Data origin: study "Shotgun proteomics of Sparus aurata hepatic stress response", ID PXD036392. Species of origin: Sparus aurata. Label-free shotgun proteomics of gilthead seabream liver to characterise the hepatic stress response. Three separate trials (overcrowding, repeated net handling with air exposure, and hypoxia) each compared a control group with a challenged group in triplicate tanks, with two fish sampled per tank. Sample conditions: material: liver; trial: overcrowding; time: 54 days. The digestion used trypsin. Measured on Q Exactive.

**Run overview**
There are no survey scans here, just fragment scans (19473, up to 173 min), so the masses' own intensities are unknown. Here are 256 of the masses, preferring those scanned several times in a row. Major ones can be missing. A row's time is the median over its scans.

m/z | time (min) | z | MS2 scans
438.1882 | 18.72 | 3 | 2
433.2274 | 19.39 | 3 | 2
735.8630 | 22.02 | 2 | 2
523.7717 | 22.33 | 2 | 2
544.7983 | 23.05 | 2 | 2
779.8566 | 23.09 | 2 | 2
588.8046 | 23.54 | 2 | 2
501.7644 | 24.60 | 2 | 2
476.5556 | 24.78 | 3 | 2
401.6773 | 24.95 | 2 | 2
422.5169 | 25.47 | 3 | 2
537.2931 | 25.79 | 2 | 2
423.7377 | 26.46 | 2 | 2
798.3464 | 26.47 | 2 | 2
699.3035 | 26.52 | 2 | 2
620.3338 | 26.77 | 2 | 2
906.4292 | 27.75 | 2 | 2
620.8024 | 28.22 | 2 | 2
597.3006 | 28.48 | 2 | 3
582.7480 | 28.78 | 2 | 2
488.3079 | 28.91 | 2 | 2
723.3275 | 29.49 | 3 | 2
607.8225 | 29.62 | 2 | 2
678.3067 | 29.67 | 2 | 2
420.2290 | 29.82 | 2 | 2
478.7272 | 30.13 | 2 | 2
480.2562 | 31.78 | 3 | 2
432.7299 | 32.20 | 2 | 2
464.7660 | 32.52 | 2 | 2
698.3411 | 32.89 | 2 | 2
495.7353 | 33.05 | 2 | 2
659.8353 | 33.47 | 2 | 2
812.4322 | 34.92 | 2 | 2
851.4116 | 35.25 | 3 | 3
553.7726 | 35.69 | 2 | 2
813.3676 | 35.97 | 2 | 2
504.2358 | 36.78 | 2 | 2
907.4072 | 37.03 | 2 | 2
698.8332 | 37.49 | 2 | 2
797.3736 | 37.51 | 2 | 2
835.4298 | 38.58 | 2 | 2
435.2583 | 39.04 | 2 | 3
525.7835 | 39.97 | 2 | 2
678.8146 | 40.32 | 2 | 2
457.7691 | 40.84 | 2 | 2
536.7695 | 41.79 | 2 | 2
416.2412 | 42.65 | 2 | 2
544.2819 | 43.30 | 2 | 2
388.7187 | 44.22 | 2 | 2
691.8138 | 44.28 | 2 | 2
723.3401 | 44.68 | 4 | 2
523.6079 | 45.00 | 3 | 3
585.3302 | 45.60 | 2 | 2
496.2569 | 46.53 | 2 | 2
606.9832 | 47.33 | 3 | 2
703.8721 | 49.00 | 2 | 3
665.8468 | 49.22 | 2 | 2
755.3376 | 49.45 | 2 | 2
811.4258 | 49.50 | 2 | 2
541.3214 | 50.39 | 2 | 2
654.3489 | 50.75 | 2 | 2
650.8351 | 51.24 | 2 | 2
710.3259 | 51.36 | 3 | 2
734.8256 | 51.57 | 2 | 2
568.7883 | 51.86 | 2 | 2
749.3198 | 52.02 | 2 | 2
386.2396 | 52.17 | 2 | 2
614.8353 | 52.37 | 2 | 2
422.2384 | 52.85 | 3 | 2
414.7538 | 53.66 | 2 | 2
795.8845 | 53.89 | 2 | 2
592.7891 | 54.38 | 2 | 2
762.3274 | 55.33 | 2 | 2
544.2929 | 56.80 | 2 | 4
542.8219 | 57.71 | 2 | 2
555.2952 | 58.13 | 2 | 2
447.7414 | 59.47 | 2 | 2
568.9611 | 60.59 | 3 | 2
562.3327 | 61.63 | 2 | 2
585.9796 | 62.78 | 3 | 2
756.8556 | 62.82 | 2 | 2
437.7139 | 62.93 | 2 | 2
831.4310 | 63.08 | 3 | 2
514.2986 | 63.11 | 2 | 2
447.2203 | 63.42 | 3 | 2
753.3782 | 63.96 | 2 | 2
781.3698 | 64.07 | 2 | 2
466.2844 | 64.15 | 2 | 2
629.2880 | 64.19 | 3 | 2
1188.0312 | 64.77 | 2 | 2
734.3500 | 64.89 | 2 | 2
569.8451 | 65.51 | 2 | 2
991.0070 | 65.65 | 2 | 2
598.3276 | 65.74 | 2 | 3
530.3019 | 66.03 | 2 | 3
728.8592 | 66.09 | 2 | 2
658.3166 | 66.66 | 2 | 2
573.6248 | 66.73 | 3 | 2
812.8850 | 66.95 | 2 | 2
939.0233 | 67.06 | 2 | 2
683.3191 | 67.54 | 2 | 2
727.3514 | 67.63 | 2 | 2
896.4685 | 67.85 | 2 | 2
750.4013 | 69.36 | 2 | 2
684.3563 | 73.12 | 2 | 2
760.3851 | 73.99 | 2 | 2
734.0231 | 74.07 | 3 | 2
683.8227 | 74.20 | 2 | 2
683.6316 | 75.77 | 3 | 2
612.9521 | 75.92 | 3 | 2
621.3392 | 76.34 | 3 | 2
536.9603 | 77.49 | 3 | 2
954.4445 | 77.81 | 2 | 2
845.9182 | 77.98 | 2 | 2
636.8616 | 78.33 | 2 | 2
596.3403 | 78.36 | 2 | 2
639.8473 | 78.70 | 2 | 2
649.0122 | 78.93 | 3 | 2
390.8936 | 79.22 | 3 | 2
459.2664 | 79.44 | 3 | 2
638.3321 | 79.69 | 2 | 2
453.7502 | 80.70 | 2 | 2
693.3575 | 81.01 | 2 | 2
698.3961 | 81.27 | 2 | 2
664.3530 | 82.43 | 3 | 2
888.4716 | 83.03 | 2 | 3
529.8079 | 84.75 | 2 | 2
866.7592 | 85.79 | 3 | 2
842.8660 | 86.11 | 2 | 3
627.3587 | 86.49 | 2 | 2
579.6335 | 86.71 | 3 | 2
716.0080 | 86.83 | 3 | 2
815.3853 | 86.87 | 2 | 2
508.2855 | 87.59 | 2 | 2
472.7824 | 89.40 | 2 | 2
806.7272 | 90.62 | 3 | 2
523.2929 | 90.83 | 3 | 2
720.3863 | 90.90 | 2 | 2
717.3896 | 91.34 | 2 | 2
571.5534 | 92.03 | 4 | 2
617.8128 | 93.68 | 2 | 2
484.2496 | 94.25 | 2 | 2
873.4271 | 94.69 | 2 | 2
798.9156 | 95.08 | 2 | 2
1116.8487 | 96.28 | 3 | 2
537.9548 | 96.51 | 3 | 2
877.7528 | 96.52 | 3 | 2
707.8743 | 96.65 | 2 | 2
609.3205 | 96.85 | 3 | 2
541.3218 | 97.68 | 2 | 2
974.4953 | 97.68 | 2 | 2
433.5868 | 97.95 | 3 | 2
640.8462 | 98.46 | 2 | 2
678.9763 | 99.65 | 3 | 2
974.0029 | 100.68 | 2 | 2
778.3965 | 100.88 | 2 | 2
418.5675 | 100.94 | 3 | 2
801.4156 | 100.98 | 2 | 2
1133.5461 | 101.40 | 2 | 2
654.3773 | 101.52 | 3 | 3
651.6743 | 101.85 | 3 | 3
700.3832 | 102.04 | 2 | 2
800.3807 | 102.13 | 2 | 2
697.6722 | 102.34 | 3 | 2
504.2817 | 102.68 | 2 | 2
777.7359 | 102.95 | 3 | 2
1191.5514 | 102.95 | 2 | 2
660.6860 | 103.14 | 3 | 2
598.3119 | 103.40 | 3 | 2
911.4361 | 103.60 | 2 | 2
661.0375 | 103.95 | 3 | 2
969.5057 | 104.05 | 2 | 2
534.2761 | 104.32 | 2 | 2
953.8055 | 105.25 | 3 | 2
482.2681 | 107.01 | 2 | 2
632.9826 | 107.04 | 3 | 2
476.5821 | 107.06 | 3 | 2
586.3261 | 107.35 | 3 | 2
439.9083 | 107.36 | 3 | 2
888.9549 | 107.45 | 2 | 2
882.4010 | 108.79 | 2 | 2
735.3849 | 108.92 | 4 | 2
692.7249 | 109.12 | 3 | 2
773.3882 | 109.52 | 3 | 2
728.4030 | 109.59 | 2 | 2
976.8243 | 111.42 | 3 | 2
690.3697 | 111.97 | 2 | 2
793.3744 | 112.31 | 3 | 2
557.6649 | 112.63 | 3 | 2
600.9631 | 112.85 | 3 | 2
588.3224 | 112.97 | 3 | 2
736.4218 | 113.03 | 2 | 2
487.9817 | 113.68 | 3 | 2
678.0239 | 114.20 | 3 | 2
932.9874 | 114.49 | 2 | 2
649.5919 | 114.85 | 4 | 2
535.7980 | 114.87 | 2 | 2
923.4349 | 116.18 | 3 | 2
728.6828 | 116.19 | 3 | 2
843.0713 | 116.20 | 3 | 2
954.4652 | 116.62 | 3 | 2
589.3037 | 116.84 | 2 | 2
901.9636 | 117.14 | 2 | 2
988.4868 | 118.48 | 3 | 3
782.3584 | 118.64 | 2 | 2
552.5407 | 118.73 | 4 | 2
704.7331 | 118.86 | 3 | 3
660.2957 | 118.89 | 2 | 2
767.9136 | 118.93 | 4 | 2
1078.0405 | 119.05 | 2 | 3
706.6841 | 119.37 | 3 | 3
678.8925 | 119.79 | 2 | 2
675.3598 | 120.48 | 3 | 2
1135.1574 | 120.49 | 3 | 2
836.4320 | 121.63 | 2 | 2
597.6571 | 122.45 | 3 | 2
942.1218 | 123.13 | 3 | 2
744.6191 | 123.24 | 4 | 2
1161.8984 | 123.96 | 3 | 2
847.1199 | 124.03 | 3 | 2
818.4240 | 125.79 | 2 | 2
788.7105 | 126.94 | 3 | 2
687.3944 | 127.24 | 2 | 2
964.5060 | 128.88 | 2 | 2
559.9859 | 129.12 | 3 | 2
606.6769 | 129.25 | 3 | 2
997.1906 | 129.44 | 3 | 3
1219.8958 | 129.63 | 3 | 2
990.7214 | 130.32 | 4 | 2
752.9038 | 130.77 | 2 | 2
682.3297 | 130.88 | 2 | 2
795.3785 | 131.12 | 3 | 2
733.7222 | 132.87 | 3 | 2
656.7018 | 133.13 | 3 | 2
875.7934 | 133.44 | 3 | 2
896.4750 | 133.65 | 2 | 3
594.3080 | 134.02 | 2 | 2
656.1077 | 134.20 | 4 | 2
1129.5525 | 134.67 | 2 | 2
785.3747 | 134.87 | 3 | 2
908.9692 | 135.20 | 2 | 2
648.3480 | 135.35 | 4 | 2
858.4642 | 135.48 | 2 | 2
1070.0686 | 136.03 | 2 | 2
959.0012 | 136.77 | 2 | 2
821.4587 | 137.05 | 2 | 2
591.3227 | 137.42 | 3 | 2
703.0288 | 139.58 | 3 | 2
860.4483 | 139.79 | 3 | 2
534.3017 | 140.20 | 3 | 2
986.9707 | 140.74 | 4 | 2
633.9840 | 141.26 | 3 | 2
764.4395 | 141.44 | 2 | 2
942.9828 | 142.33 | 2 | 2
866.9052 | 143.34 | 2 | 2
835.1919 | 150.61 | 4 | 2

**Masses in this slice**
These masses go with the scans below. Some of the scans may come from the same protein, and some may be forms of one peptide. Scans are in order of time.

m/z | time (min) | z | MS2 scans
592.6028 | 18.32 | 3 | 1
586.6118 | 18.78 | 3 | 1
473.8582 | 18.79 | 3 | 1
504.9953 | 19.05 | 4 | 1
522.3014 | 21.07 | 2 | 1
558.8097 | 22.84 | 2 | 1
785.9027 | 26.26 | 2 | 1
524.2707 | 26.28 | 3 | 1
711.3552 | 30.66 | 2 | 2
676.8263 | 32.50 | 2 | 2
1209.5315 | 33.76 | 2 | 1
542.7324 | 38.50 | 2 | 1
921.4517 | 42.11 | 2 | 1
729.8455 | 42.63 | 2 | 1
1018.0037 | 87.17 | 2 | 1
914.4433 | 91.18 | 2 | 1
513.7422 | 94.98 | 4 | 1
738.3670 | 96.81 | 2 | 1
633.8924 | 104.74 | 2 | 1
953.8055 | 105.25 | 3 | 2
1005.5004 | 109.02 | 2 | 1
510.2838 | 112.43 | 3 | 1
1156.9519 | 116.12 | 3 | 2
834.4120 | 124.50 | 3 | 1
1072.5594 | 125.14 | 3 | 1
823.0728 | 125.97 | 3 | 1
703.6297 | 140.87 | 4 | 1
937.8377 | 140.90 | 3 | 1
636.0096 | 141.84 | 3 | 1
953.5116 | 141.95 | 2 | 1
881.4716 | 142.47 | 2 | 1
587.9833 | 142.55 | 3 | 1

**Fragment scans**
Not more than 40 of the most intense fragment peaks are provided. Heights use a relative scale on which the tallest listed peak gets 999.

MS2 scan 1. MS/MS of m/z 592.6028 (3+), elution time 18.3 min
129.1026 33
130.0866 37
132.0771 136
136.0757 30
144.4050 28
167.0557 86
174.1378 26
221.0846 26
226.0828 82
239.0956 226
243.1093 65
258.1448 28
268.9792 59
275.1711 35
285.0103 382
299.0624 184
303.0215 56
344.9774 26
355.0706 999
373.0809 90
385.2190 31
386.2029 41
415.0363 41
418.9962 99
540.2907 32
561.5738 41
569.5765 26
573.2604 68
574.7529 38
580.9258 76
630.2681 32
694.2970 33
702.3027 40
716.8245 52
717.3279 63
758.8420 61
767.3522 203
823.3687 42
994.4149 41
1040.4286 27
What it could be:
* NQTAERDEYEHQQK	0.90
From: Heat shock protein 8 (HSPA8, A0A671U983)
Labelled peaks: y1-H2O (129.1026) | y1-NH3 (130.0866) | Imm-Y (136.0757) | b2-NH3 (226.0828) | b2 (243.1093) | y2-NH3 (258.1448) | y2 (275.1711) | y3-H2O (385.2190) | y3-NH3 (386.2029) | y4 (540.2907) | y11++ (716.8245) | y11++ isotope (717.3279) | y12-NH3++ (758.8420) | y12++ (767.3522)

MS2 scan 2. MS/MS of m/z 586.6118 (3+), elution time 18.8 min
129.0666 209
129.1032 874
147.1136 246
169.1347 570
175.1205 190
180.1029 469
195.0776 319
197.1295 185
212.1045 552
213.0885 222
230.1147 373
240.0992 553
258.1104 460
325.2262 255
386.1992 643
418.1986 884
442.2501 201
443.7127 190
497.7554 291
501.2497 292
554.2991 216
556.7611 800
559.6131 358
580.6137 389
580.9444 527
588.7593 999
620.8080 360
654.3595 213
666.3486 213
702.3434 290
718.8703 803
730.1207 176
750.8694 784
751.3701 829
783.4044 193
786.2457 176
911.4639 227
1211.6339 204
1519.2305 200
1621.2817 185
What it could be:
* QEPVKPEDGRDM(+15.99)ANR	0.90
From: Ras homolog gene family, member Ab (LOC115583035, A0A671YL65)
Labelled peaks: y1 (175.1205) | a2 (230.1147) | b2-H2O (240.0992) | b2 (258.1104) | int(PVK) (325.2262) | y7-CH4SO++ (386.1992) | y7++ (418.1986) | y10-CH4SO++ (556.7611) | prec-H2O+++ (580.6137) | prec-NH3+++ (580.9444) | y10++ (588.7593) | int(PVKPED) (666.3486) | y12++ (702.3434) | y13-CH4SO++ (718.8703) | y13++ (750.8694) | y13++ isotope (751.3701)

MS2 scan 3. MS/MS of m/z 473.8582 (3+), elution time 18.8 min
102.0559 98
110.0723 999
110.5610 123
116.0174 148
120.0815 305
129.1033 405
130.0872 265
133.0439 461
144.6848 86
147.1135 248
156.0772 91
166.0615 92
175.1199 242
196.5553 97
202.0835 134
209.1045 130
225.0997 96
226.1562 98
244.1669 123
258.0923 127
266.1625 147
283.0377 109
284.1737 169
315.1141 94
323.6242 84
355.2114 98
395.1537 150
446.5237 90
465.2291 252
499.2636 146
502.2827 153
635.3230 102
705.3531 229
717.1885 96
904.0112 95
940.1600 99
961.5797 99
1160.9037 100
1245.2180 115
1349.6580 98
What it could be:
* C(+57.02)PHM(+15.99)SC(+57.02)EFAHK	0.99
From: Fetuin B (LOC115591718, A0A671VS13)
Labelled peaks: Imm-E (102.0559) | Imm-H (110.0723) | Imm-F (120.0815) | y1-H2O (129.1033) | y1-NH3 (130.0872) | a1 (133.0439) | y1 (147.1135) | int(AH) (209.1045) | b2 (258.0923) | y2-H2O (266.1625) | y2 (284.1737) | b5++ (315.1141) | y3 (355.2114) | b3 (395.1537) | y4 (502.2827)

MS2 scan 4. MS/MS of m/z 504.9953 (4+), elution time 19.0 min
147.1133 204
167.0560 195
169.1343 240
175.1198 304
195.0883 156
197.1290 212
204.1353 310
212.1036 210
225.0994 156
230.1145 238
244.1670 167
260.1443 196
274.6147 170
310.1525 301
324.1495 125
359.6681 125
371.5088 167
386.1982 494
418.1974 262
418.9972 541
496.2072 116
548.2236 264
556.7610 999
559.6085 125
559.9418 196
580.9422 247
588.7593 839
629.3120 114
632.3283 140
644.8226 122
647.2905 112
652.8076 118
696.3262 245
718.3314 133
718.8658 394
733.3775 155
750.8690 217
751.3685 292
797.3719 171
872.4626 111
Against scan 2, the neutral mass is about 259.14 Da heavier. The peaks in common include that scan's y1, y7++, y10++ and y13++.
What it could be:
* MKQEPVKPEDGRDM(+15.99)ANR	0.90
From: Ras homolog gene family, member Ab (LOC115583035, A0A671YL65)
Labelled peaks: y1 (175.1198) | b2 (260.1443) | y7-CH4SO++ (386.1982) | y7++ (418.1974) | y10-CH4SO++ (556.7610) | y10++ (588.7593) | y16+++ (629.3120) | y11++ (652.8076) | y13-CH4SO++ (718.8658) | y13++ (750.8690) | y13++ isotope (751.3685)

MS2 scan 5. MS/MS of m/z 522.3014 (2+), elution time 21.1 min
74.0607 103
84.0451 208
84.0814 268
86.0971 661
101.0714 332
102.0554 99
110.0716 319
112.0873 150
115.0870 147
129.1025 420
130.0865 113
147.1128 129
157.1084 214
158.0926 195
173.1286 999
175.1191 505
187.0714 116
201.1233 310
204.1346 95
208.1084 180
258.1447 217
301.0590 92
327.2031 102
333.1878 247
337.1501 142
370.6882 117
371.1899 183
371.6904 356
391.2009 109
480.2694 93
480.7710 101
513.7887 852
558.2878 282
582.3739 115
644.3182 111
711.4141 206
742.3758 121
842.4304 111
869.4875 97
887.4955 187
What it could be:
* RNVLVESAR	0.99
From: Zgc:162944 (zgc:162944, A0A671UWL9)
Labelled peaks: Imm-E-H2O (84.0451) | Imm-L/I (86.0971) | Imm-E (102.0554) | Imm-R-NH3 (112.0873) | y1-H2O (157.1084) | y1-NH3 (158.0926) | y1 (175.1191) | int(NVL) (327.2031) | y3 (333.1878) | prec-NH3++ (513.7887) | b5 (582.3739) | b6 (711.4141) | b8 (869.4875) | y8 (887.4955)

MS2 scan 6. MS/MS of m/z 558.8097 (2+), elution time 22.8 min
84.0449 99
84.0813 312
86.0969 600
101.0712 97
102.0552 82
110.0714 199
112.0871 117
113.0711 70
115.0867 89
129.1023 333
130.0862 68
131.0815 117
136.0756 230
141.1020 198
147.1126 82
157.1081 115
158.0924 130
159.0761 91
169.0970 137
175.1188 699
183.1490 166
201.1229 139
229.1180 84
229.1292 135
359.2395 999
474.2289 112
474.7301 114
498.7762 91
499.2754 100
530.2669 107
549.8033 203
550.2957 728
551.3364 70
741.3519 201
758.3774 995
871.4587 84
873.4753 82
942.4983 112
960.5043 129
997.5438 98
What it could be:
* RSSQALDIAR	0.99
From: Thiosulfate:glutathione sulfurtransferase-like (si:ch211-161h7.8, A0A671W8U0)
Labelled peaks: Imm-Q-NH3 (84.0449) | Imm-L/I (86.0969) | Imm-Q (101.0712) | Imm-R-NH3 (112.0871) | y1-H2O (157.1081) | y1-NH3 (158.0924) | y1 (175.1188) | int(LD-CO) (201.1229) | int(LD) (229.1180) | y2-NH3 (229.1292) | y3 (359.2395) | b5 (530.2669) | prec-H2O++ (549.8033) | prec-NH3++ (550.2957) | b7-NH3 (741.3519) | b7 (758.3774) | b8 (871.4587) | y8 (873.4753) | b9 (942.4983) | y9 (960.5043)

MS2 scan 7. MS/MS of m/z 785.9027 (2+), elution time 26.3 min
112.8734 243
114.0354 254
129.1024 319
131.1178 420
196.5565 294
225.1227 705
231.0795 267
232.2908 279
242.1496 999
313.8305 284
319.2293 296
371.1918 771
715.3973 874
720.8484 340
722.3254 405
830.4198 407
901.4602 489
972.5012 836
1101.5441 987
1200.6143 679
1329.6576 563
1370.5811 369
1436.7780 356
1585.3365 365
What it could be:
* LQEVEAADQHFRK	0.99
From: Sorting nexin-1 (SNX1, A0A671VPE9)
Labelled peaks: y1-H2O (129.1024) | b2-NH3 (225.1227) | b2 (242.1496) | b3 (371.1918) | y5 (715.3973) | y12-NH3++ (720.8484) | y6 (830.4198) | y7 (901.4602) | y8 (972.5012) | y9 (1101.5441) | y10 (1200.6143) | y11 (1329.6576)

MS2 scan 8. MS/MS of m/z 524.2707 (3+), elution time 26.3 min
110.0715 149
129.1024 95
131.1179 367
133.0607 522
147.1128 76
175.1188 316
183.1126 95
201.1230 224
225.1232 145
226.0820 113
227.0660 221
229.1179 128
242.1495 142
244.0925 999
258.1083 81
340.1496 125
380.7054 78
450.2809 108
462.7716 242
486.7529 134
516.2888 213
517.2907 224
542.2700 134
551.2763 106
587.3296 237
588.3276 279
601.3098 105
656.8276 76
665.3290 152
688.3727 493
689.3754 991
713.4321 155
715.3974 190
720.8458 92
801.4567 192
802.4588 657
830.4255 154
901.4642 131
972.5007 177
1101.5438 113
Same neutral mass as scan 7, at another charge and at about the same time. Recurring here: scan 7's b2, y5, y6, y7, y8 and y9.
What it could be:
* LQEVEAADQHFRK	0.99
From: Sorting nexin-1 (SNX1, A0A671VPE9)
Labelled peaks: Imm-H (110.0715) | y1-H2O (129.1024) | y1 (147.1128) | b2-NH3 (225.1232) | b2 (242.1495) | int(AAD) (258.1083) | y3 (450.2809) | y8++ (486.7529) | y9-H2O++ (542.2700) | y9++ (551.2763) | y11++ (665.3290) | y5 (715.3974) | y12-NH3++ (720.8458) | y6 (830.4255) | y7 (901.4642) | y8 (972.5007) | y9 (1101.5438)
Another precursor seems to contribute: DQITAGNAVR, 2+, precursor 522.78. Ions: y1 (175.1188) | b2 (244.0925) | y5 (516.2888) | y6 (587.3296) | y7 (688.3727) | y8 (801.4567)

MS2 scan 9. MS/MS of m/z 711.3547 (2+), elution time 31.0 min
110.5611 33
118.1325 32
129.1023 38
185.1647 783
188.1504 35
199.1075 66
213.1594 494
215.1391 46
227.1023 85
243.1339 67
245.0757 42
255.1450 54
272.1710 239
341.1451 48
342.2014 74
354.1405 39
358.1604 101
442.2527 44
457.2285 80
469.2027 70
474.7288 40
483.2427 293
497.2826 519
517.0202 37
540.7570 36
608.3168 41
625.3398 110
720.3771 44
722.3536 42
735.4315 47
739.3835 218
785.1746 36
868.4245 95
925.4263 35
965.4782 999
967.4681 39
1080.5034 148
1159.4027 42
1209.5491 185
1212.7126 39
What it could be:
* VLEDPENQPQPR	0.99
From: Methanethiol oxidase (SELENBP1, A0A671U4Y0)
Labelled peaks: a2 (185.1647) | int(PE-CO) (199.1075) | b2 (213.1594) | int(LE-CO) (215.1391) | int(PE) (227.1023) | int(LE) (243.1339) | int(ED) (245.0757) | y2-NH3 (255.1450) | y2 (272.1710) | int(PEN) (341.1451) | b3 (342.2014) | int(LED) (358.1604) | b4 (457.2285) | int(PENQ) (469.2027) | y8-NH3++ (474.7288) | y8++ (483.2427) | y4 (497.2826) | y9++ (540.7570) | y5-NH3 (608.3168) | y5 (625.3398) | y6-NH3 (722.3536) | y6 (739.3835) | y7 (868.4245) | b8 (925.4263) | y8 (965.4782) | y9 (1080.5034) | y10 (1209.5491)

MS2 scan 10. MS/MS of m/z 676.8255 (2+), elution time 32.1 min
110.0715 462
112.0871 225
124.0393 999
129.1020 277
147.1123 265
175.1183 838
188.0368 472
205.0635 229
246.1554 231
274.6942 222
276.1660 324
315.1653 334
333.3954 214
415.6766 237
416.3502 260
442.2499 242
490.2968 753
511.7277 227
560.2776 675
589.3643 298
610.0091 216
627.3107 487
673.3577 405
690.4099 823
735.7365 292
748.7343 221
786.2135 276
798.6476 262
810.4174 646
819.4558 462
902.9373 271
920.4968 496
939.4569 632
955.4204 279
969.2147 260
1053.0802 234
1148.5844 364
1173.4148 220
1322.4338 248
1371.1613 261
What it could be: unidentified

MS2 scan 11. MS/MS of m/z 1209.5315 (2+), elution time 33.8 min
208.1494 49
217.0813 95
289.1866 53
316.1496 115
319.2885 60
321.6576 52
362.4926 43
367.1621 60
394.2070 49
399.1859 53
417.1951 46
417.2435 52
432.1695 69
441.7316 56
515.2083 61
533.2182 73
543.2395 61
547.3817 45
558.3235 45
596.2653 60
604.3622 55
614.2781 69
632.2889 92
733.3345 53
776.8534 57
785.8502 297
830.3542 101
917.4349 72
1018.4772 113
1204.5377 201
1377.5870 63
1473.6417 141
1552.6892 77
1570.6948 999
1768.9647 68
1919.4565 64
What it could be:
* SEVTSGATDPPGDGETGENAEQAAK	0.99
From: Sorting nexin-1 (SNX1, A0A671VPE9)
Labelled peaks: b2 (217.0813) | y3 (289.1866) | b3 (316.1496) | int(DPPG) (367.1621) | b4-H2O (399.1859) | b4 (417.1951) | y4 (417.2435) | b6-H2O (543.2395) | b7-H2O (614.2781) | b7 (632.2889) | b8 (733.3345) | y16++ (785.8502) | b9-H2O (830.3542) | y9 (917.4349) | y10 (1018.4772) | y12 (1204.5377) | y15 (1473.6417) | y16-H2O (1552.6892) | y16 (1570.6948)

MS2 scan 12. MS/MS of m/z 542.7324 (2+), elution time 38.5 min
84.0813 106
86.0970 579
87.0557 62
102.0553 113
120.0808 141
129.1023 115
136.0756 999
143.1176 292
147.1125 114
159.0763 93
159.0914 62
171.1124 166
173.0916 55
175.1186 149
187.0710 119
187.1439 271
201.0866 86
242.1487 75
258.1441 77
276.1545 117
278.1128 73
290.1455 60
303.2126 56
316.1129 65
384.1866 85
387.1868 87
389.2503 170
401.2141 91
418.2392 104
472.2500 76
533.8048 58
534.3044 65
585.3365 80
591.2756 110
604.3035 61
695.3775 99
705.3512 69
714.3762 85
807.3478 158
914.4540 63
What it could be:
* GGYSEWEEK	0.99
From: Thiosulfate:glutathione sulfurtransferase-like (si:ch211-161h7.8, A0A671W8U0)
Labelled peaks: Imm-K-NH3 (84.0813) | a2 (87.0557) | Imm-E (102.0553) | y1-H2O (129.1023) | Imm-Y (136.0756) | y1 (147.1125) | Imm-W (159.0914) | y2-H2O (258.1441) | y2 (276.1545) | b3 (278.1128) | y3-H2O (387.1868) | y4 (591.2756) | y6 (807.3478)

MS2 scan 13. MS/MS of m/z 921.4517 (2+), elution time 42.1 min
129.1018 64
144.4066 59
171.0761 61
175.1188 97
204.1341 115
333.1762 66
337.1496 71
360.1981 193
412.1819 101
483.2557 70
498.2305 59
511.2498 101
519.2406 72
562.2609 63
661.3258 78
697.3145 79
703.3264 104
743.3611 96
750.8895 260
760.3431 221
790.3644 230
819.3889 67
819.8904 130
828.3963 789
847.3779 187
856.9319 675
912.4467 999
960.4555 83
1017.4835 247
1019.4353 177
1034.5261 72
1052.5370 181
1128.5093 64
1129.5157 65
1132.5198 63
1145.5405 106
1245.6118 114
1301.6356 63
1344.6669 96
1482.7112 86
What it could be:
* EPDRVLIGGDETAEGQR	0.99
From: UDP-glucose 6-dehydrogenase (UGDH, A0A671TG73)
Labelled peaks: y1 (175.1188) | y3 (360.1981) | b4 (498.2305) | y6 (661.3258) | y14++ (750.8895) | y7 (790.3644) | y16++ (856.9319) | prec-H2O++ (912.4467) | y10 (1019.4353) | b10-H2O (1034.5261) | b10 (1052.5370) | y11 (1132.5198) | y12 (1245.6118) | y13 (1344.6669) | b14 (1482.7112)

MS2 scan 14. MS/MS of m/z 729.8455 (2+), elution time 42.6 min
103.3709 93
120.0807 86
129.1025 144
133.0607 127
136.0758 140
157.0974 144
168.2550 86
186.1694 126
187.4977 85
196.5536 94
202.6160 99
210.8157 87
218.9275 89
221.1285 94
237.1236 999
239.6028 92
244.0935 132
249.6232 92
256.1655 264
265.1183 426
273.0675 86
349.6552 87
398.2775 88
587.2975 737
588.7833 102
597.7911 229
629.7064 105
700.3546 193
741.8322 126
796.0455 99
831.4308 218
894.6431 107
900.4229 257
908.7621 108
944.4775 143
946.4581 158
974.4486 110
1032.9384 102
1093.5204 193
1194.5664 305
What it could be:
* TYTFDEVRDNAK	0.90
From: Nicotinamide phosphoribosyltransferase (NAMPT, A0A671Z1X5)
Labelled peaks: Imm-F (120.0807) | y1-H2O (129.1025) | Imm-Y (136.0758) | a2 (237.1236) | b2 (265.1183) | y10-H2O++ (588.7833) | y10++ (597.7911) | y7 (831.4308) | y8 (946.4581) | y9 (1093.5204) | y10 (1194.5664)

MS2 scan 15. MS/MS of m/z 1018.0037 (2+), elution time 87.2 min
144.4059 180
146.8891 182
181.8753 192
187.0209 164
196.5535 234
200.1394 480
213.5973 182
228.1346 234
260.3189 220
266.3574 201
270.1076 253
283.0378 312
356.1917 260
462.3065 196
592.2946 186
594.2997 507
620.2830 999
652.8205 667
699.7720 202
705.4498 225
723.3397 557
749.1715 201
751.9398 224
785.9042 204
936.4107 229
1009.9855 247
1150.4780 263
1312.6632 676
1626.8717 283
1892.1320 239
What it could be:
* NIQLFDVRNPDEYQAGR	0.90
From: Thiosulfate:glutathione sulfurtransferase-like (si:ch211-161h7.8, A0A671W8U0)
Labelled peaks: a2 (200.1394) | b2 (228.1346) | b3 (356.1917) | y5 (594.2997) | y11++ (652.8205) | y6 (723.3397) | b11 (1312.6632)

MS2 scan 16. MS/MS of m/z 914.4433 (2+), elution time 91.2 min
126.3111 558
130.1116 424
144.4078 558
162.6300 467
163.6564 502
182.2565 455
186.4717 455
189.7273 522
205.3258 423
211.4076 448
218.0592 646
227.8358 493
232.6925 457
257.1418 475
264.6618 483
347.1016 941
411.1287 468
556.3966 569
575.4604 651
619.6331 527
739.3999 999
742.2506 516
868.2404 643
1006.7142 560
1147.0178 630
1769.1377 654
What it could be:
* C(+57.02)GEASDSALVVTYSQLK	0.60
From: Thiosulfate:glutathione sulfurtransferase-like (si:ch211-161h7.8, A0A671W8U0), if the peptide is right
Labelled peaks: b2 (218.0592) | b3 (347.1016) | y6 (739.3999)

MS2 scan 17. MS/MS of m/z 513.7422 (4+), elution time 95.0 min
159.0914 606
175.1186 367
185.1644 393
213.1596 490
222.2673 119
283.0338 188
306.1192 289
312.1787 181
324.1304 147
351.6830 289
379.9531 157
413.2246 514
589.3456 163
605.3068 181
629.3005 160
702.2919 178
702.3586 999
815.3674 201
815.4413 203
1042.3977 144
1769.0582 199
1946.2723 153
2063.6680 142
What it could be:
* EGHYGSALHVWDWTTHR	0.90
From: Methanethiol oxidase (SELENBP1, A0A671U4Y0)
Labelled peaks: Imm-W (159.0914) | y1 (175.1186) | b3-H2O (306.1192) | y2 (312.1787) | b3 (324.1304) | y3 (413.2246) | b7 (702.2919) | y11-H2O++ (702.3586) | b8 (815.3674)

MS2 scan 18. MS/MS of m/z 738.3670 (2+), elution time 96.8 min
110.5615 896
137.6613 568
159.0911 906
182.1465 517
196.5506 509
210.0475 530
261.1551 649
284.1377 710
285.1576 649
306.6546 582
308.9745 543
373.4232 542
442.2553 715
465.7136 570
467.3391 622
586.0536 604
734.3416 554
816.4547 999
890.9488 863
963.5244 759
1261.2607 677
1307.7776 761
What it could be:
* GDGPWFQVNTLNK	0.90
From: NADH dehydrogenase [ubiquinone] 1 beta subcomplex subunit 5, mitochondrial (NDUFB5, A0A0F6MWZ4)
Labelled peaks: Imm-W (159.0911) | y2 (261.1551) | y7 (816.4547) | y8 (963.5244)

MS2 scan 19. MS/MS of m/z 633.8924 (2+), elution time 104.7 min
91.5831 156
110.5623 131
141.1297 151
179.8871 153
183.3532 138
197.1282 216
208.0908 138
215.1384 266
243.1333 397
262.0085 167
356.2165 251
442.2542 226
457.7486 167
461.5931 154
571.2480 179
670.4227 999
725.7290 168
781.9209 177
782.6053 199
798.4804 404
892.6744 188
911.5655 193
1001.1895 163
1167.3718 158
What it could be:
* ELLLQPVVISR	0.90
From: Actin-related protein 2/3 complex subunit 4 (ARPC4, A0A671TKT9)
Labelled peaks: int(PV) (197.1282) | a2 (215.1384) | b2 (243.1333) | b3 (356.2165) | y6 (670.4227) | y7 (798.4804) | y8 (911.5655)

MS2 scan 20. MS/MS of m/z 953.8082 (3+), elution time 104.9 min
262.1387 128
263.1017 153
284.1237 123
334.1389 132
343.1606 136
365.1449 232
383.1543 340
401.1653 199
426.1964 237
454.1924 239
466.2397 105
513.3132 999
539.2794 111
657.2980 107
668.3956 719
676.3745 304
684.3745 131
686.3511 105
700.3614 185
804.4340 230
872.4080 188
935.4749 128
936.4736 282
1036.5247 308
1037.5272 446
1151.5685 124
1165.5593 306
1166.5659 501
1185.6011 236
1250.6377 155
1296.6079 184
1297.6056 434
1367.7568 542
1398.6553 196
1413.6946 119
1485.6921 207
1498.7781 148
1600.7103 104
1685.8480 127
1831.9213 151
What it could be:
* ETSTAPVNDLFADMPASSTQKPPVIDK	0.90
From: Sorting nexin-1 (SNX1, A0A671VPE9)
Labelled peaks: y2 (262.1387) | int(FAD) (334.1389) | int(NDL) (343.1606) | b4-H2O (401.1653) | int(PVND) (426.1964) | int(PVNDL) (539.2794) | y6 (668.3956) | y13++ (684.3745) | int(PVNDLF) (686.3511) | y22++ (1185.6011) | y13 (1367.7568) | y14 (1498.7781) | y17 (1831.9213)
Another precursor seems to contribute: SAFDSTMETMQYPQIR, 2+, precursor 952.93. Ions: y4 (513.3132) | y5 (676.3745) | y6 (804.4340) | y7 (935.4749) | y8 (1036.5247) | y9 (1165.5593) | y10 (1296.6079)

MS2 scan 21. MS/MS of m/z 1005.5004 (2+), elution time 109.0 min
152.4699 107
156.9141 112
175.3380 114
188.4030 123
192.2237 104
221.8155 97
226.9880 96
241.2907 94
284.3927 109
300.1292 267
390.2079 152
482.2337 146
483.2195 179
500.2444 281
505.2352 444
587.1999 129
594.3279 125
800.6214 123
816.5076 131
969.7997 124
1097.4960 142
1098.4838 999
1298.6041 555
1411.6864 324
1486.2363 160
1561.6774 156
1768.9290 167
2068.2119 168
What it could be:
* TVNNAVITVPAYFN(+0.98)DSQR	0.90
From: Heat shock protein 8 (HSPA8, A0A671U983)
Labelled peaks: int(NNA) (300.1292) | y3 (390.2079) | b5-H2O (482.2337) | b5-NH3 (483.2195) | b5 (500.2444) | y4 (505.2352) | y9 (1098.4838) | y11 (1298.6041) | y12 (1411.6864)

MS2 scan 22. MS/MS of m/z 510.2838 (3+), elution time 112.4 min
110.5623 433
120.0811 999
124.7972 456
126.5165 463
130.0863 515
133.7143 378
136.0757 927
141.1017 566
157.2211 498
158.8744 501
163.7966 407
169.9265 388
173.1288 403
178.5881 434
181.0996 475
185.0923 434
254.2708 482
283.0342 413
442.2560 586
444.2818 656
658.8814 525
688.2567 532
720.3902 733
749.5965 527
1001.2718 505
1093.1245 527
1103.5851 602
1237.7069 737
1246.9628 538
What it could be:
* DPIDRLVEFVPTK	0.90
From: acetyl-CoA carboxylase (ACACA, A0A671USZ3)
Labelled peaks: Imm-F (120.0811) | y1-NH3 (130.0863) | a2 (185.0923) | y4 (444.2818) | y11++ (658.8814) | y6 (720.3902)

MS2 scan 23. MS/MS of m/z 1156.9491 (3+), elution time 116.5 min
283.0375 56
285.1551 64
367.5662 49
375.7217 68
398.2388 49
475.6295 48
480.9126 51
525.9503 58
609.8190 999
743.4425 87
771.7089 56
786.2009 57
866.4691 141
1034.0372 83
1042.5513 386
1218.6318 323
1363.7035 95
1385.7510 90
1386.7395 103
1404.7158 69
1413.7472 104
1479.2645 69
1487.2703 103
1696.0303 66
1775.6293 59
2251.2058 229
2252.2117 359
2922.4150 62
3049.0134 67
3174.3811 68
What it could be:
* LVGQVFVGGSVINDGPVRVLEDPENQPQPRPR	0.60
From: Methanethiol oxidase (SELENBP1, A0A671U4Y0), if the peptide is right
Labelled peaks: int(VGQ) (285.1551) | y6++ (375.7217) | b4 (398.2388) | y10++ (609.8190) | b7 (743.4425) | y18-NH3++ (1034.0372) | y18++ (1042.5513) | y10 (1218.6318) | y25++ (1363.7035) | b14 (1385.7510) | y26-NH3++ (1404.7158) | b22 (2251.2058) | b22 isotope (2252.2117)

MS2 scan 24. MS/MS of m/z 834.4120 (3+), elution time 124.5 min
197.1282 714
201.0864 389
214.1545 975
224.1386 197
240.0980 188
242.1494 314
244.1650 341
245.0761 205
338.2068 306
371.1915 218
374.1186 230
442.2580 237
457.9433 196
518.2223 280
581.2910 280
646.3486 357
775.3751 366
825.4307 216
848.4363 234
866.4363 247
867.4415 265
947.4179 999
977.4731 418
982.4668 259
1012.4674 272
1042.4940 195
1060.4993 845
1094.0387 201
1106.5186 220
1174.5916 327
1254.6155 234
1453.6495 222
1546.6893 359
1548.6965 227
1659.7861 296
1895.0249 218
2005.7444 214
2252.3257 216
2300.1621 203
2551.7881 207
What it could be:
* QIIEQMVIDEELLGDGHSYSPK	0.90
From: Proteasome subunit beta type-4 (N3, A0A024CHG3)
Labelled peaks: a2 (214.1545) | b2-H2O (224.1386) | b2 (242.1494) | y2 (244.1650) | int(DE) (245.0761) | b3-NH3 (338.2068) | int(IEQ) (371.1915) | int(DEE) (374.1186) | y5 (581.2910) | y7 (775.3751) | y9 (947.4179) | y10-H2O (1042.4940) | y10 (1060.4993) | y14 (1546.6893) | y15 (1659.7861)

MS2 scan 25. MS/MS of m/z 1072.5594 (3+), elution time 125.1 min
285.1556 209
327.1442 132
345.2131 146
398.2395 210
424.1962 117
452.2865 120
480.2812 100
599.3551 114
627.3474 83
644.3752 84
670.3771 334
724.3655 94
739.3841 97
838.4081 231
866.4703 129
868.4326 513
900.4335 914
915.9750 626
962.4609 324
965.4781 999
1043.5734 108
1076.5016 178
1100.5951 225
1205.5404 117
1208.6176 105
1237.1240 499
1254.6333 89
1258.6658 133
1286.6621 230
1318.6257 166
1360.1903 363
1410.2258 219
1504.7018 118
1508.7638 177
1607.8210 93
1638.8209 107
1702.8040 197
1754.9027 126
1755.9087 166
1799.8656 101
Against scan 9, the neutral mass is about 1793.96 Da heavier. Shared peaks include scan 9's y6, y7 and y8.
What it could be:
* LVGQVFVGGSVINDGPVRVLEDPENQPQPR	0.90
From: Methanethiol oxidase (SELENBP1, A0A671U4Y0)
Labelled peaks: int(VGQ) (285.1556) | b4 (398.2395) | b5-NH3 (480.2812) | b6-NH3 (627.3474) | b6 (644.3752) | y6 (739.3841) | y7 (868.4326) | y16++ (915.9750) | y8 (965.4781) | y22++ (1208.6176) | y23++ (1237.1240) | y24++ (1286.6621) | y15-H2O (1755.9087)

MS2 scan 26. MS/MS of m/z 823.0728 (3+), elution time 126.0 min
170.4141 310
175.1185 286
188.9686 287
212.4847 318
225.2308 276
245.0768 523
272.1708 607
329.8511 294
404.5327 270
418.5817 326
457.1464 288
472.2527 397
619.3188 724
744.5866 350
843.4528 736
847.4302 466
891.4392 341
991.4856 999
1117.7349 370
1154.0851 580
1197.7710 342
What it could be:
* KLSQATVDLFEDEGSDLFAEPR	0.90
From: Sorting nexin-1 (SNX1, A0A671VPE9)
Labelled peaks: y1 (175.1185) | int(ED) (245.0768) | y2 (272.1708) | y4 (472.2527) | y5 (619.3188) | b8 (843.4528) | y7 (847.4302) | y9 (991.4856)

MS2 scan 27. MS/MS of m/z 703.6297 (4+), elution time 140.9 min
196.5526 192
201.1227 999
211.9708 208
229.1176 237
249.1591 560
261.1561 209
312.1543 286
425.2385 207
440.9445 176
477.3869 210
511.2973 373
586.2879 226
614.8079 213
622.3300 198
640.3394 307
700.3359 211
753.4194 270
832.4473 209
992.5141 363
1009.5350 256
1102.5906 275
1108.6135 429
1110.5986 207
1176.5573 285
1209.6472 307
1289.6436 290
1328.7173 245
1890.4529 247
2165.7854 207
What it could be:
* SLISVRNENTFLDLTVQQIEHLNK	0.90
From: UTP--glucose-1-phosphate uridylyltransferase (UGP2, A0A671WT44)
Labelled peaks: b2 (201.1227) | int(LD) (229.1176) | y2 (261.1561) | y4 (511.2973) | y5-H2O (622.3300) | y5 (640.3394) | y6 (753.4194) | y8-NH3 (992.5141) | y8 (1009.5350) | y9 (1108.6135) | y10 (1209.6472)

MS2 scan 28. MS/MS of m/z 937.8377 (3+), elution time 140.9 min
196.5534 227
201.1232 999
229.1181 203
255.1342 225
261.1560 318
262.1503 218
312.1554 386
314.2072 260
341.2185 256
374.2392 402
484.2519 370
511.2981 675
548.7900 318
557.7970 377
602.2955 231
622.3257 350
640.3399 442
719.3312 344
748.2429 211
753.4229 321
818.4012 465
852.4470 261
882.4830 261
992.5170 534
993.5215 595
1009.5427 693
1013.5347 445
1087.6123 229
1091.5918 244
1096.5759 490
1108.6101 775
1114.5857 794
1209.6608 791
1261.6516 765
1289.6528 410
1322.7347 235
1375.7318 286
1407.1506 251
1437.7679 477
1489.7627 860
Same neutral mass as scan 27, at another charge and at about the same time. The peaks in common include scan 27's b2, y2, y4, y5, y6, y8, y9 and y10.
What it could be:
* SLISVRNENTFLDLTVQQIEHLNK	0.99
From: UTP--glucose-1-phosphate uridylyltransferase (UGP2, A0A671WT44)
Labelled peaks: b2 (201.1232) | int(LD) (229.1181) | y2 (261.1560) | b3 (314.2072) | y3 (374.2392) | y4 (511.2981) | b10-H2O++ (548.7900) | b10++ (557.7970) | y5-H2O (622.3257) | y5 (640.3399) | y6 (753.4229) | b15++ (852.4470) | y8-NH3 (992.5170) | y8-NH3 isotope (993.5215) | y8 (1009.5427) | b9 (1013.5347) | y9-NH3 (1091.5918) | b10-H2O (1096.5759) | y9 (1108.6101) | b10 (1114.5857) | y10 (1209.6608) | b11 (1261.6516) | y11 (1322.7347) | y12 (1437.7679) | b13 (1489.7627)

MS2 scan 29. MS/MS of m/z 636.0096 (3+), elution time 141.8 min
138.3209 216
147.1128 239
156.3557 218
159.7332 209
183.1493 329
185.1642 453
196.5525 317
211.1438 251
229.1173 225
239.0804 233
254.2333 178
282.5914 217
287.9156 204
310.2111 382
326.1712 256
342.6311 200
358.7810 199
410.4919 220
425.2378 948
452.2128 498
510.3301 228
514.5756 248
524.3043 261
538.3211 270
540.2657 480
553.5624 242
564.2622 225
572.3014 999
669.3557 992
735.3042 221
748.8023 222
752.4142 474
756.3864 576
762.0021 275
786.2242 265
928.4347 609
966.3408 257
What it could be:
* IVDPLVDLLGDSPPAADAK	0.90
From: Sorting nexin-1 (SNX1, A0A671VPE9)
Labelled peaks: y1 (147.1128) | int(PL-CO) (183.1493) | a2 (185.1642) | int(PL) (211.1438) | int(DL) (229.1173) | int(PLV) (310.2111) | int(DPL) (326.1712) | b4 (425.2378) | int(PPAAD) (452.2128) | a5 (510.3301) | b5 (538.3211) | y6 (572.3014) | y7 (669.3557) | b7 (752.4142) | y8 (756.3864) | y10 (928.4347)

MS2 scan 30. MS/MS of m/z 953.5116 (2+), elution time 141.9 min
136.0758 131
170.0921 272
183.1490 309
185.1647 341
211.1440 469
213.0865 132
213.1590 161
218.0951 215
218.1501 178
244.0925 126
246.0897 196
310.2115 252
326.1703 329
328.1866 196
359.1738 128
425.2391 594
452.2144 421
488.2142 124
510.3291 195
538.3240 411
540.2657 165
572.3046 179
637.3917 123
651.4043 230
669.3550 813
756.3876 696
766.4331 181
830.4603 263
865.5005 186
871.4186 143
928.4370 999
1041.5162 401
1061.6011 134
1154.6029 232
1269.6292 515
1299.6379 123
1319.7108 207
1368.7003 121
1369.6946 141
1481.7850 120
Same neutral mass as scan 29, in a different charge state and at about the same time. Shared peaks include that scan's b4, b5, y6, y7, y8 and y10.
What it could be:
* IVDPLVDLLGDSPPAADAK	0.99
From: Sorting nexin-1 (SNX1, A0A671VPE9)
Labelled peaks: int(PL-CO) (183.1490) | a2 (185.1647) | int(PL) (211.1440) | int(DP) (213.0865) | b2 (213.1590) | y2 (218.1501) | int(PLV) (310.2115) | int(DPL) (326.1703) | b3 (328.1866) | b4 (425.2391) | int(PPAAD) (452.2144) | a5 (510.3291) | b5 (538.3240) | y6 (572.3046) | b6 (637.3917) | int(PLVDLL) (651.4043) | y7 (669.3550) | y8 (756.3876) | b8 (865.5005) | y9 (871.4186) | y10 (928.4370) | y11 (1041.5162) | y12 (1154.6029) | y13 (1269.6292) | y14 (1368.7003) | y14 isotope (1369.6946) | y15 (1481.7850)

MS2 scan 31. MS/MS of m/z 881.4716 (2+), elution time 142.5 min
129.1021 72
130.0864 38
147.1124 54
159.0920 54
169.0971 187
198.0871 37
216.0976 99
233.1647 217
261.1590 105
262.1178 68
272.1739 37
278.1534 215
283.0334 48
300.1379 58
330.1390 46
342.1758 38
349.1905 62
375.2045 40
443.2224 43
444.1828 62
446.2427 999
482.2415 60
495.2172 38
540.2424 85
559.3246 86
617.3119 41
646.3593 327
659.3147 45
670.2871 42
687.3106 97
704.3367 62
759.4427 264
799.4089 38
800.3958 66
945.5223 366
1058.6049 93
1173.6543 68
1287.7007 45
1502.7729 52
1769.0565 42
What it could be:
* IFNTNNLWISLPAMK	0.99
From: UTP--glucose-1-phosphate uridylyltransferase (UGP2, A0A671WT44)
Labelled peaks: y1-H2O (129.1021) | y1-NH3 (130.0864) | y1 (147.1124) | Imm-W (159.0920) | int(PA) (169.0971) | int(NT-H2O) (198.0871) | int(NT) (216.0976) | a2 (233.1647) | b2 (261.1590) | int(FN) (262.1178) | y2 (278.1534) | int(PAM) (300.1379) | int(NTN) (330.1390) | int(NNL) (342.1758) | y3 (349.1905) | b3 (375.2045) | int(TNNL) (443.2224) | int(NTNN) (444.1828) | y4 (446.2427) | y5 (559.3246) | y6 (646.3593) | b6-NH3 (687.3106) | b6 (704.3367) | y7 (759.4427) | b7-H2O (799.4089) | b7-NH3 (800.3958) | y8 (945.5223) | y9 (1058.6049)

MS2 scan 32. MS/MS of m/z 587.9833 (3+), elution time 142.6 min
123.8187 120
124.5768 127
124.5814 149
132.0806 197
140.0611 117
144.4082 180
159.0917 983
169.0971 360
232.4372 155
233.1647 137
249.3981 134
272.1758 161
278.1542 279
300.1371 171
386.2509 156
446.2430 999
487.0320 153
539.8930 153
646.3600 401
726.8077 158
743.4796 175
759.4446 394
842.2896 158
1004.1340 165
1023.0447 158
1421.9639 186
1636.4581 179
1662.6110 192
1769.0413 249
Same neutral mass as scan 31, in a different charge state and at about the same time. The peaks in common include that scan's y2, y4, y6 and y7.
What it could be:
* IFNTNNLWISLPAMK	0.90
From: UTP--glucose-1-phosphate uridylyltransferase (UGP2, A0A671WT44)
Labelled peaks: Imm-W (159.0917) | int(PA) (169.0971) | a2 (233.1647) | y2 (278.1542) | int(PAM) (300.1371) | y4 (446.2430) | y6 (646.3600) | y7 (759.4446)

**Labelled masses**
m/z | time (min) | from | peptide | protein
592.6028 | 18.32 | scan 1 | NQTAERDEYEHQQK | HSPA8
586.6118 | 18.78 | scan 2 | QEPVKPEDGRDM(+15.99)ANR | Ras homolog gene family, member Ab (A0A671YL65)
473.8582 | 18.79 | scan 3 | C(+57.02)PHM(+15.99)SC(+57.02)EFAHK | Fetuin B (A0A671VS13)
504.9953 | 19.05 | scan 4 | MKQEPVKPEDGRDM(+15.99)ANR | Ras homolog gene family, member Ab (A0A671YL65)
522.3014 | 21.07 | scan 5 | RNVLVESAR | Zgc:162944 (A0A671UWL9)
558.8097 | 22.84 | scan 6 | RSSQALDIAR | si:ch211-161h7.8
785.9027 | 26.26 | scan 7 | LQEVEAADQHFRK | SNX1
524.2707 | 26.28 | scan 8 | LQEVEAADQHFRK | SNX1
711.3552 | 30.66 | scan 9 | VLEDPENQPQPR | SELENBP1
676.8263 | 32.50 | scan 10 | no label | -
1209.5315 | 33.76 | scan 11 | SEVTSGATDPPGDGETGENAEQAAK | SNX1
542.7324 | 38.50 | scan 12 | GGYSEWEEK | si:ch211-161h7.8
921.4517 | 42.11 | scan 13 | EPDRVLIGGDETAEGQR | UGDH
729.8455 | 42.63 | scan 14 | TYTFDEVRDNAK | NAMPT
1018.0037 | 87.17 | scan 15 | NIQLFDVRNPDEYQAGR | si:ch211-161h7.8
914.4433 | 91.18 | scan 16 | C(+57.02)GEASDSALVVTYSQLK (uncertain) | si:ch211-161h7.8, if the peptide is right
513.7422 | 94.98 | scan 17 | EGHYGSALHVWDWTTHR | SELENBP1
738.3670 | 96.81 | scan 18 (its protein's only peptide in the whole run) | GDGPWFQVNTLNK | NDUFB5 (rests on one peptide)
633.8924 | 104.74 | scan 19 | ELLLQPVVISR | ARPC4
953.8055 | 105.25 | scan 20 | ETSTAPVNDLFADMPASSTQKPPVIDK | SNX1
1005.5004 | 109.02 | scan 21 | TVNNAVITVPAYFN(+0.98)DSQR | HSPA8
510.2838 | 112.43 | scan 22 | DPIDRLVEFVPTK | ACACA
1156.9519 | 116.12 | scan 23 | LVGQVFVGGSVINDGPVRVLEDPENQPQPRPR (uncertain) | SELENBP1, if the peptide is right
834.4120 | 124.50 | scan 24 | QIIEQMVIDEELLGDGHSYSPK | Proteasome subunit beta type-4 (A0A024CHG3)
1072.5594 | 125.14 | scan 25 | LVGQVFVGGSVINDGPVRVLEDPENQPQPR | SELENBP1
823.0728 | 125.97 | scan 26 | KLSQATVDLFEDEGSDLFAEPR | SNX1
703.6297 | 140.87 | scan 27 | SLISVRNENTFLDLTVQQIEHLNK | UGP2
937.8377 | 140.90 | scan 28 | SLISVRNENTFLDLTVQQIEHLNK | UGP2
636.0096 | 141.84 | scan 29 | IVDPLVDLLGDSPPAADAK | SNX1
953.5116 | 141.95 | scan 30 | IVDPLVDLLGDSPPAADAK | SNX1
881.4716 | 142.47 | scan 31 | IFNTNNLWISLPAMK | UGP2
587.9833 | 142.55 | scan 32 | IFNTNNLWISLPAMK | UGP2

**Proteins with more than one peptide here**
- Scans 1 and 21: 2 peptides of Heat shock protein 8 (HSPA8, A0A671U983). These scans cover residues 138-155 and 584-597 of its 665 residues.
- Scans 2 and 4: 2 peptides of Ras homolog gene family, member Ab (LOC115583035, A0A671YL65). These scans cover residues 134-150 of its 196 residues.
- Scans 6, 12 and 15: 3 peptides of Thiosulfate:glutathione sulfurtransferase-like (si:ch211-161h7.8, A0A671W8U0). These scans cover residues 76-92, 140-149 and 161-169 of its 172 residues. Scan 16 may belong here too.
- Scans 7, 8, 11, 20, 26, 29 and 30: 5 peptides of Sorting nexin-1 (SNX1, A0A671VPE9). These scans cover residues 178-270 and 602-614 of its 811 residues.
- Scans 9, 17 and 25: 3 peptides of Methanethiol oxidase (SELENBP1, A0A671U4Y0). These scans cover residues 221-237 and 333-362 of its 460 residues. Scan 23 may belong here too.
- Scans 27, 28, 31 and 32: 2 peptides of UTP--glucose-1-phosphate uridylyltransferase (UGP2, A0A671WT44). These scans cover residues 126-149 and 324-338 of its 506 residues.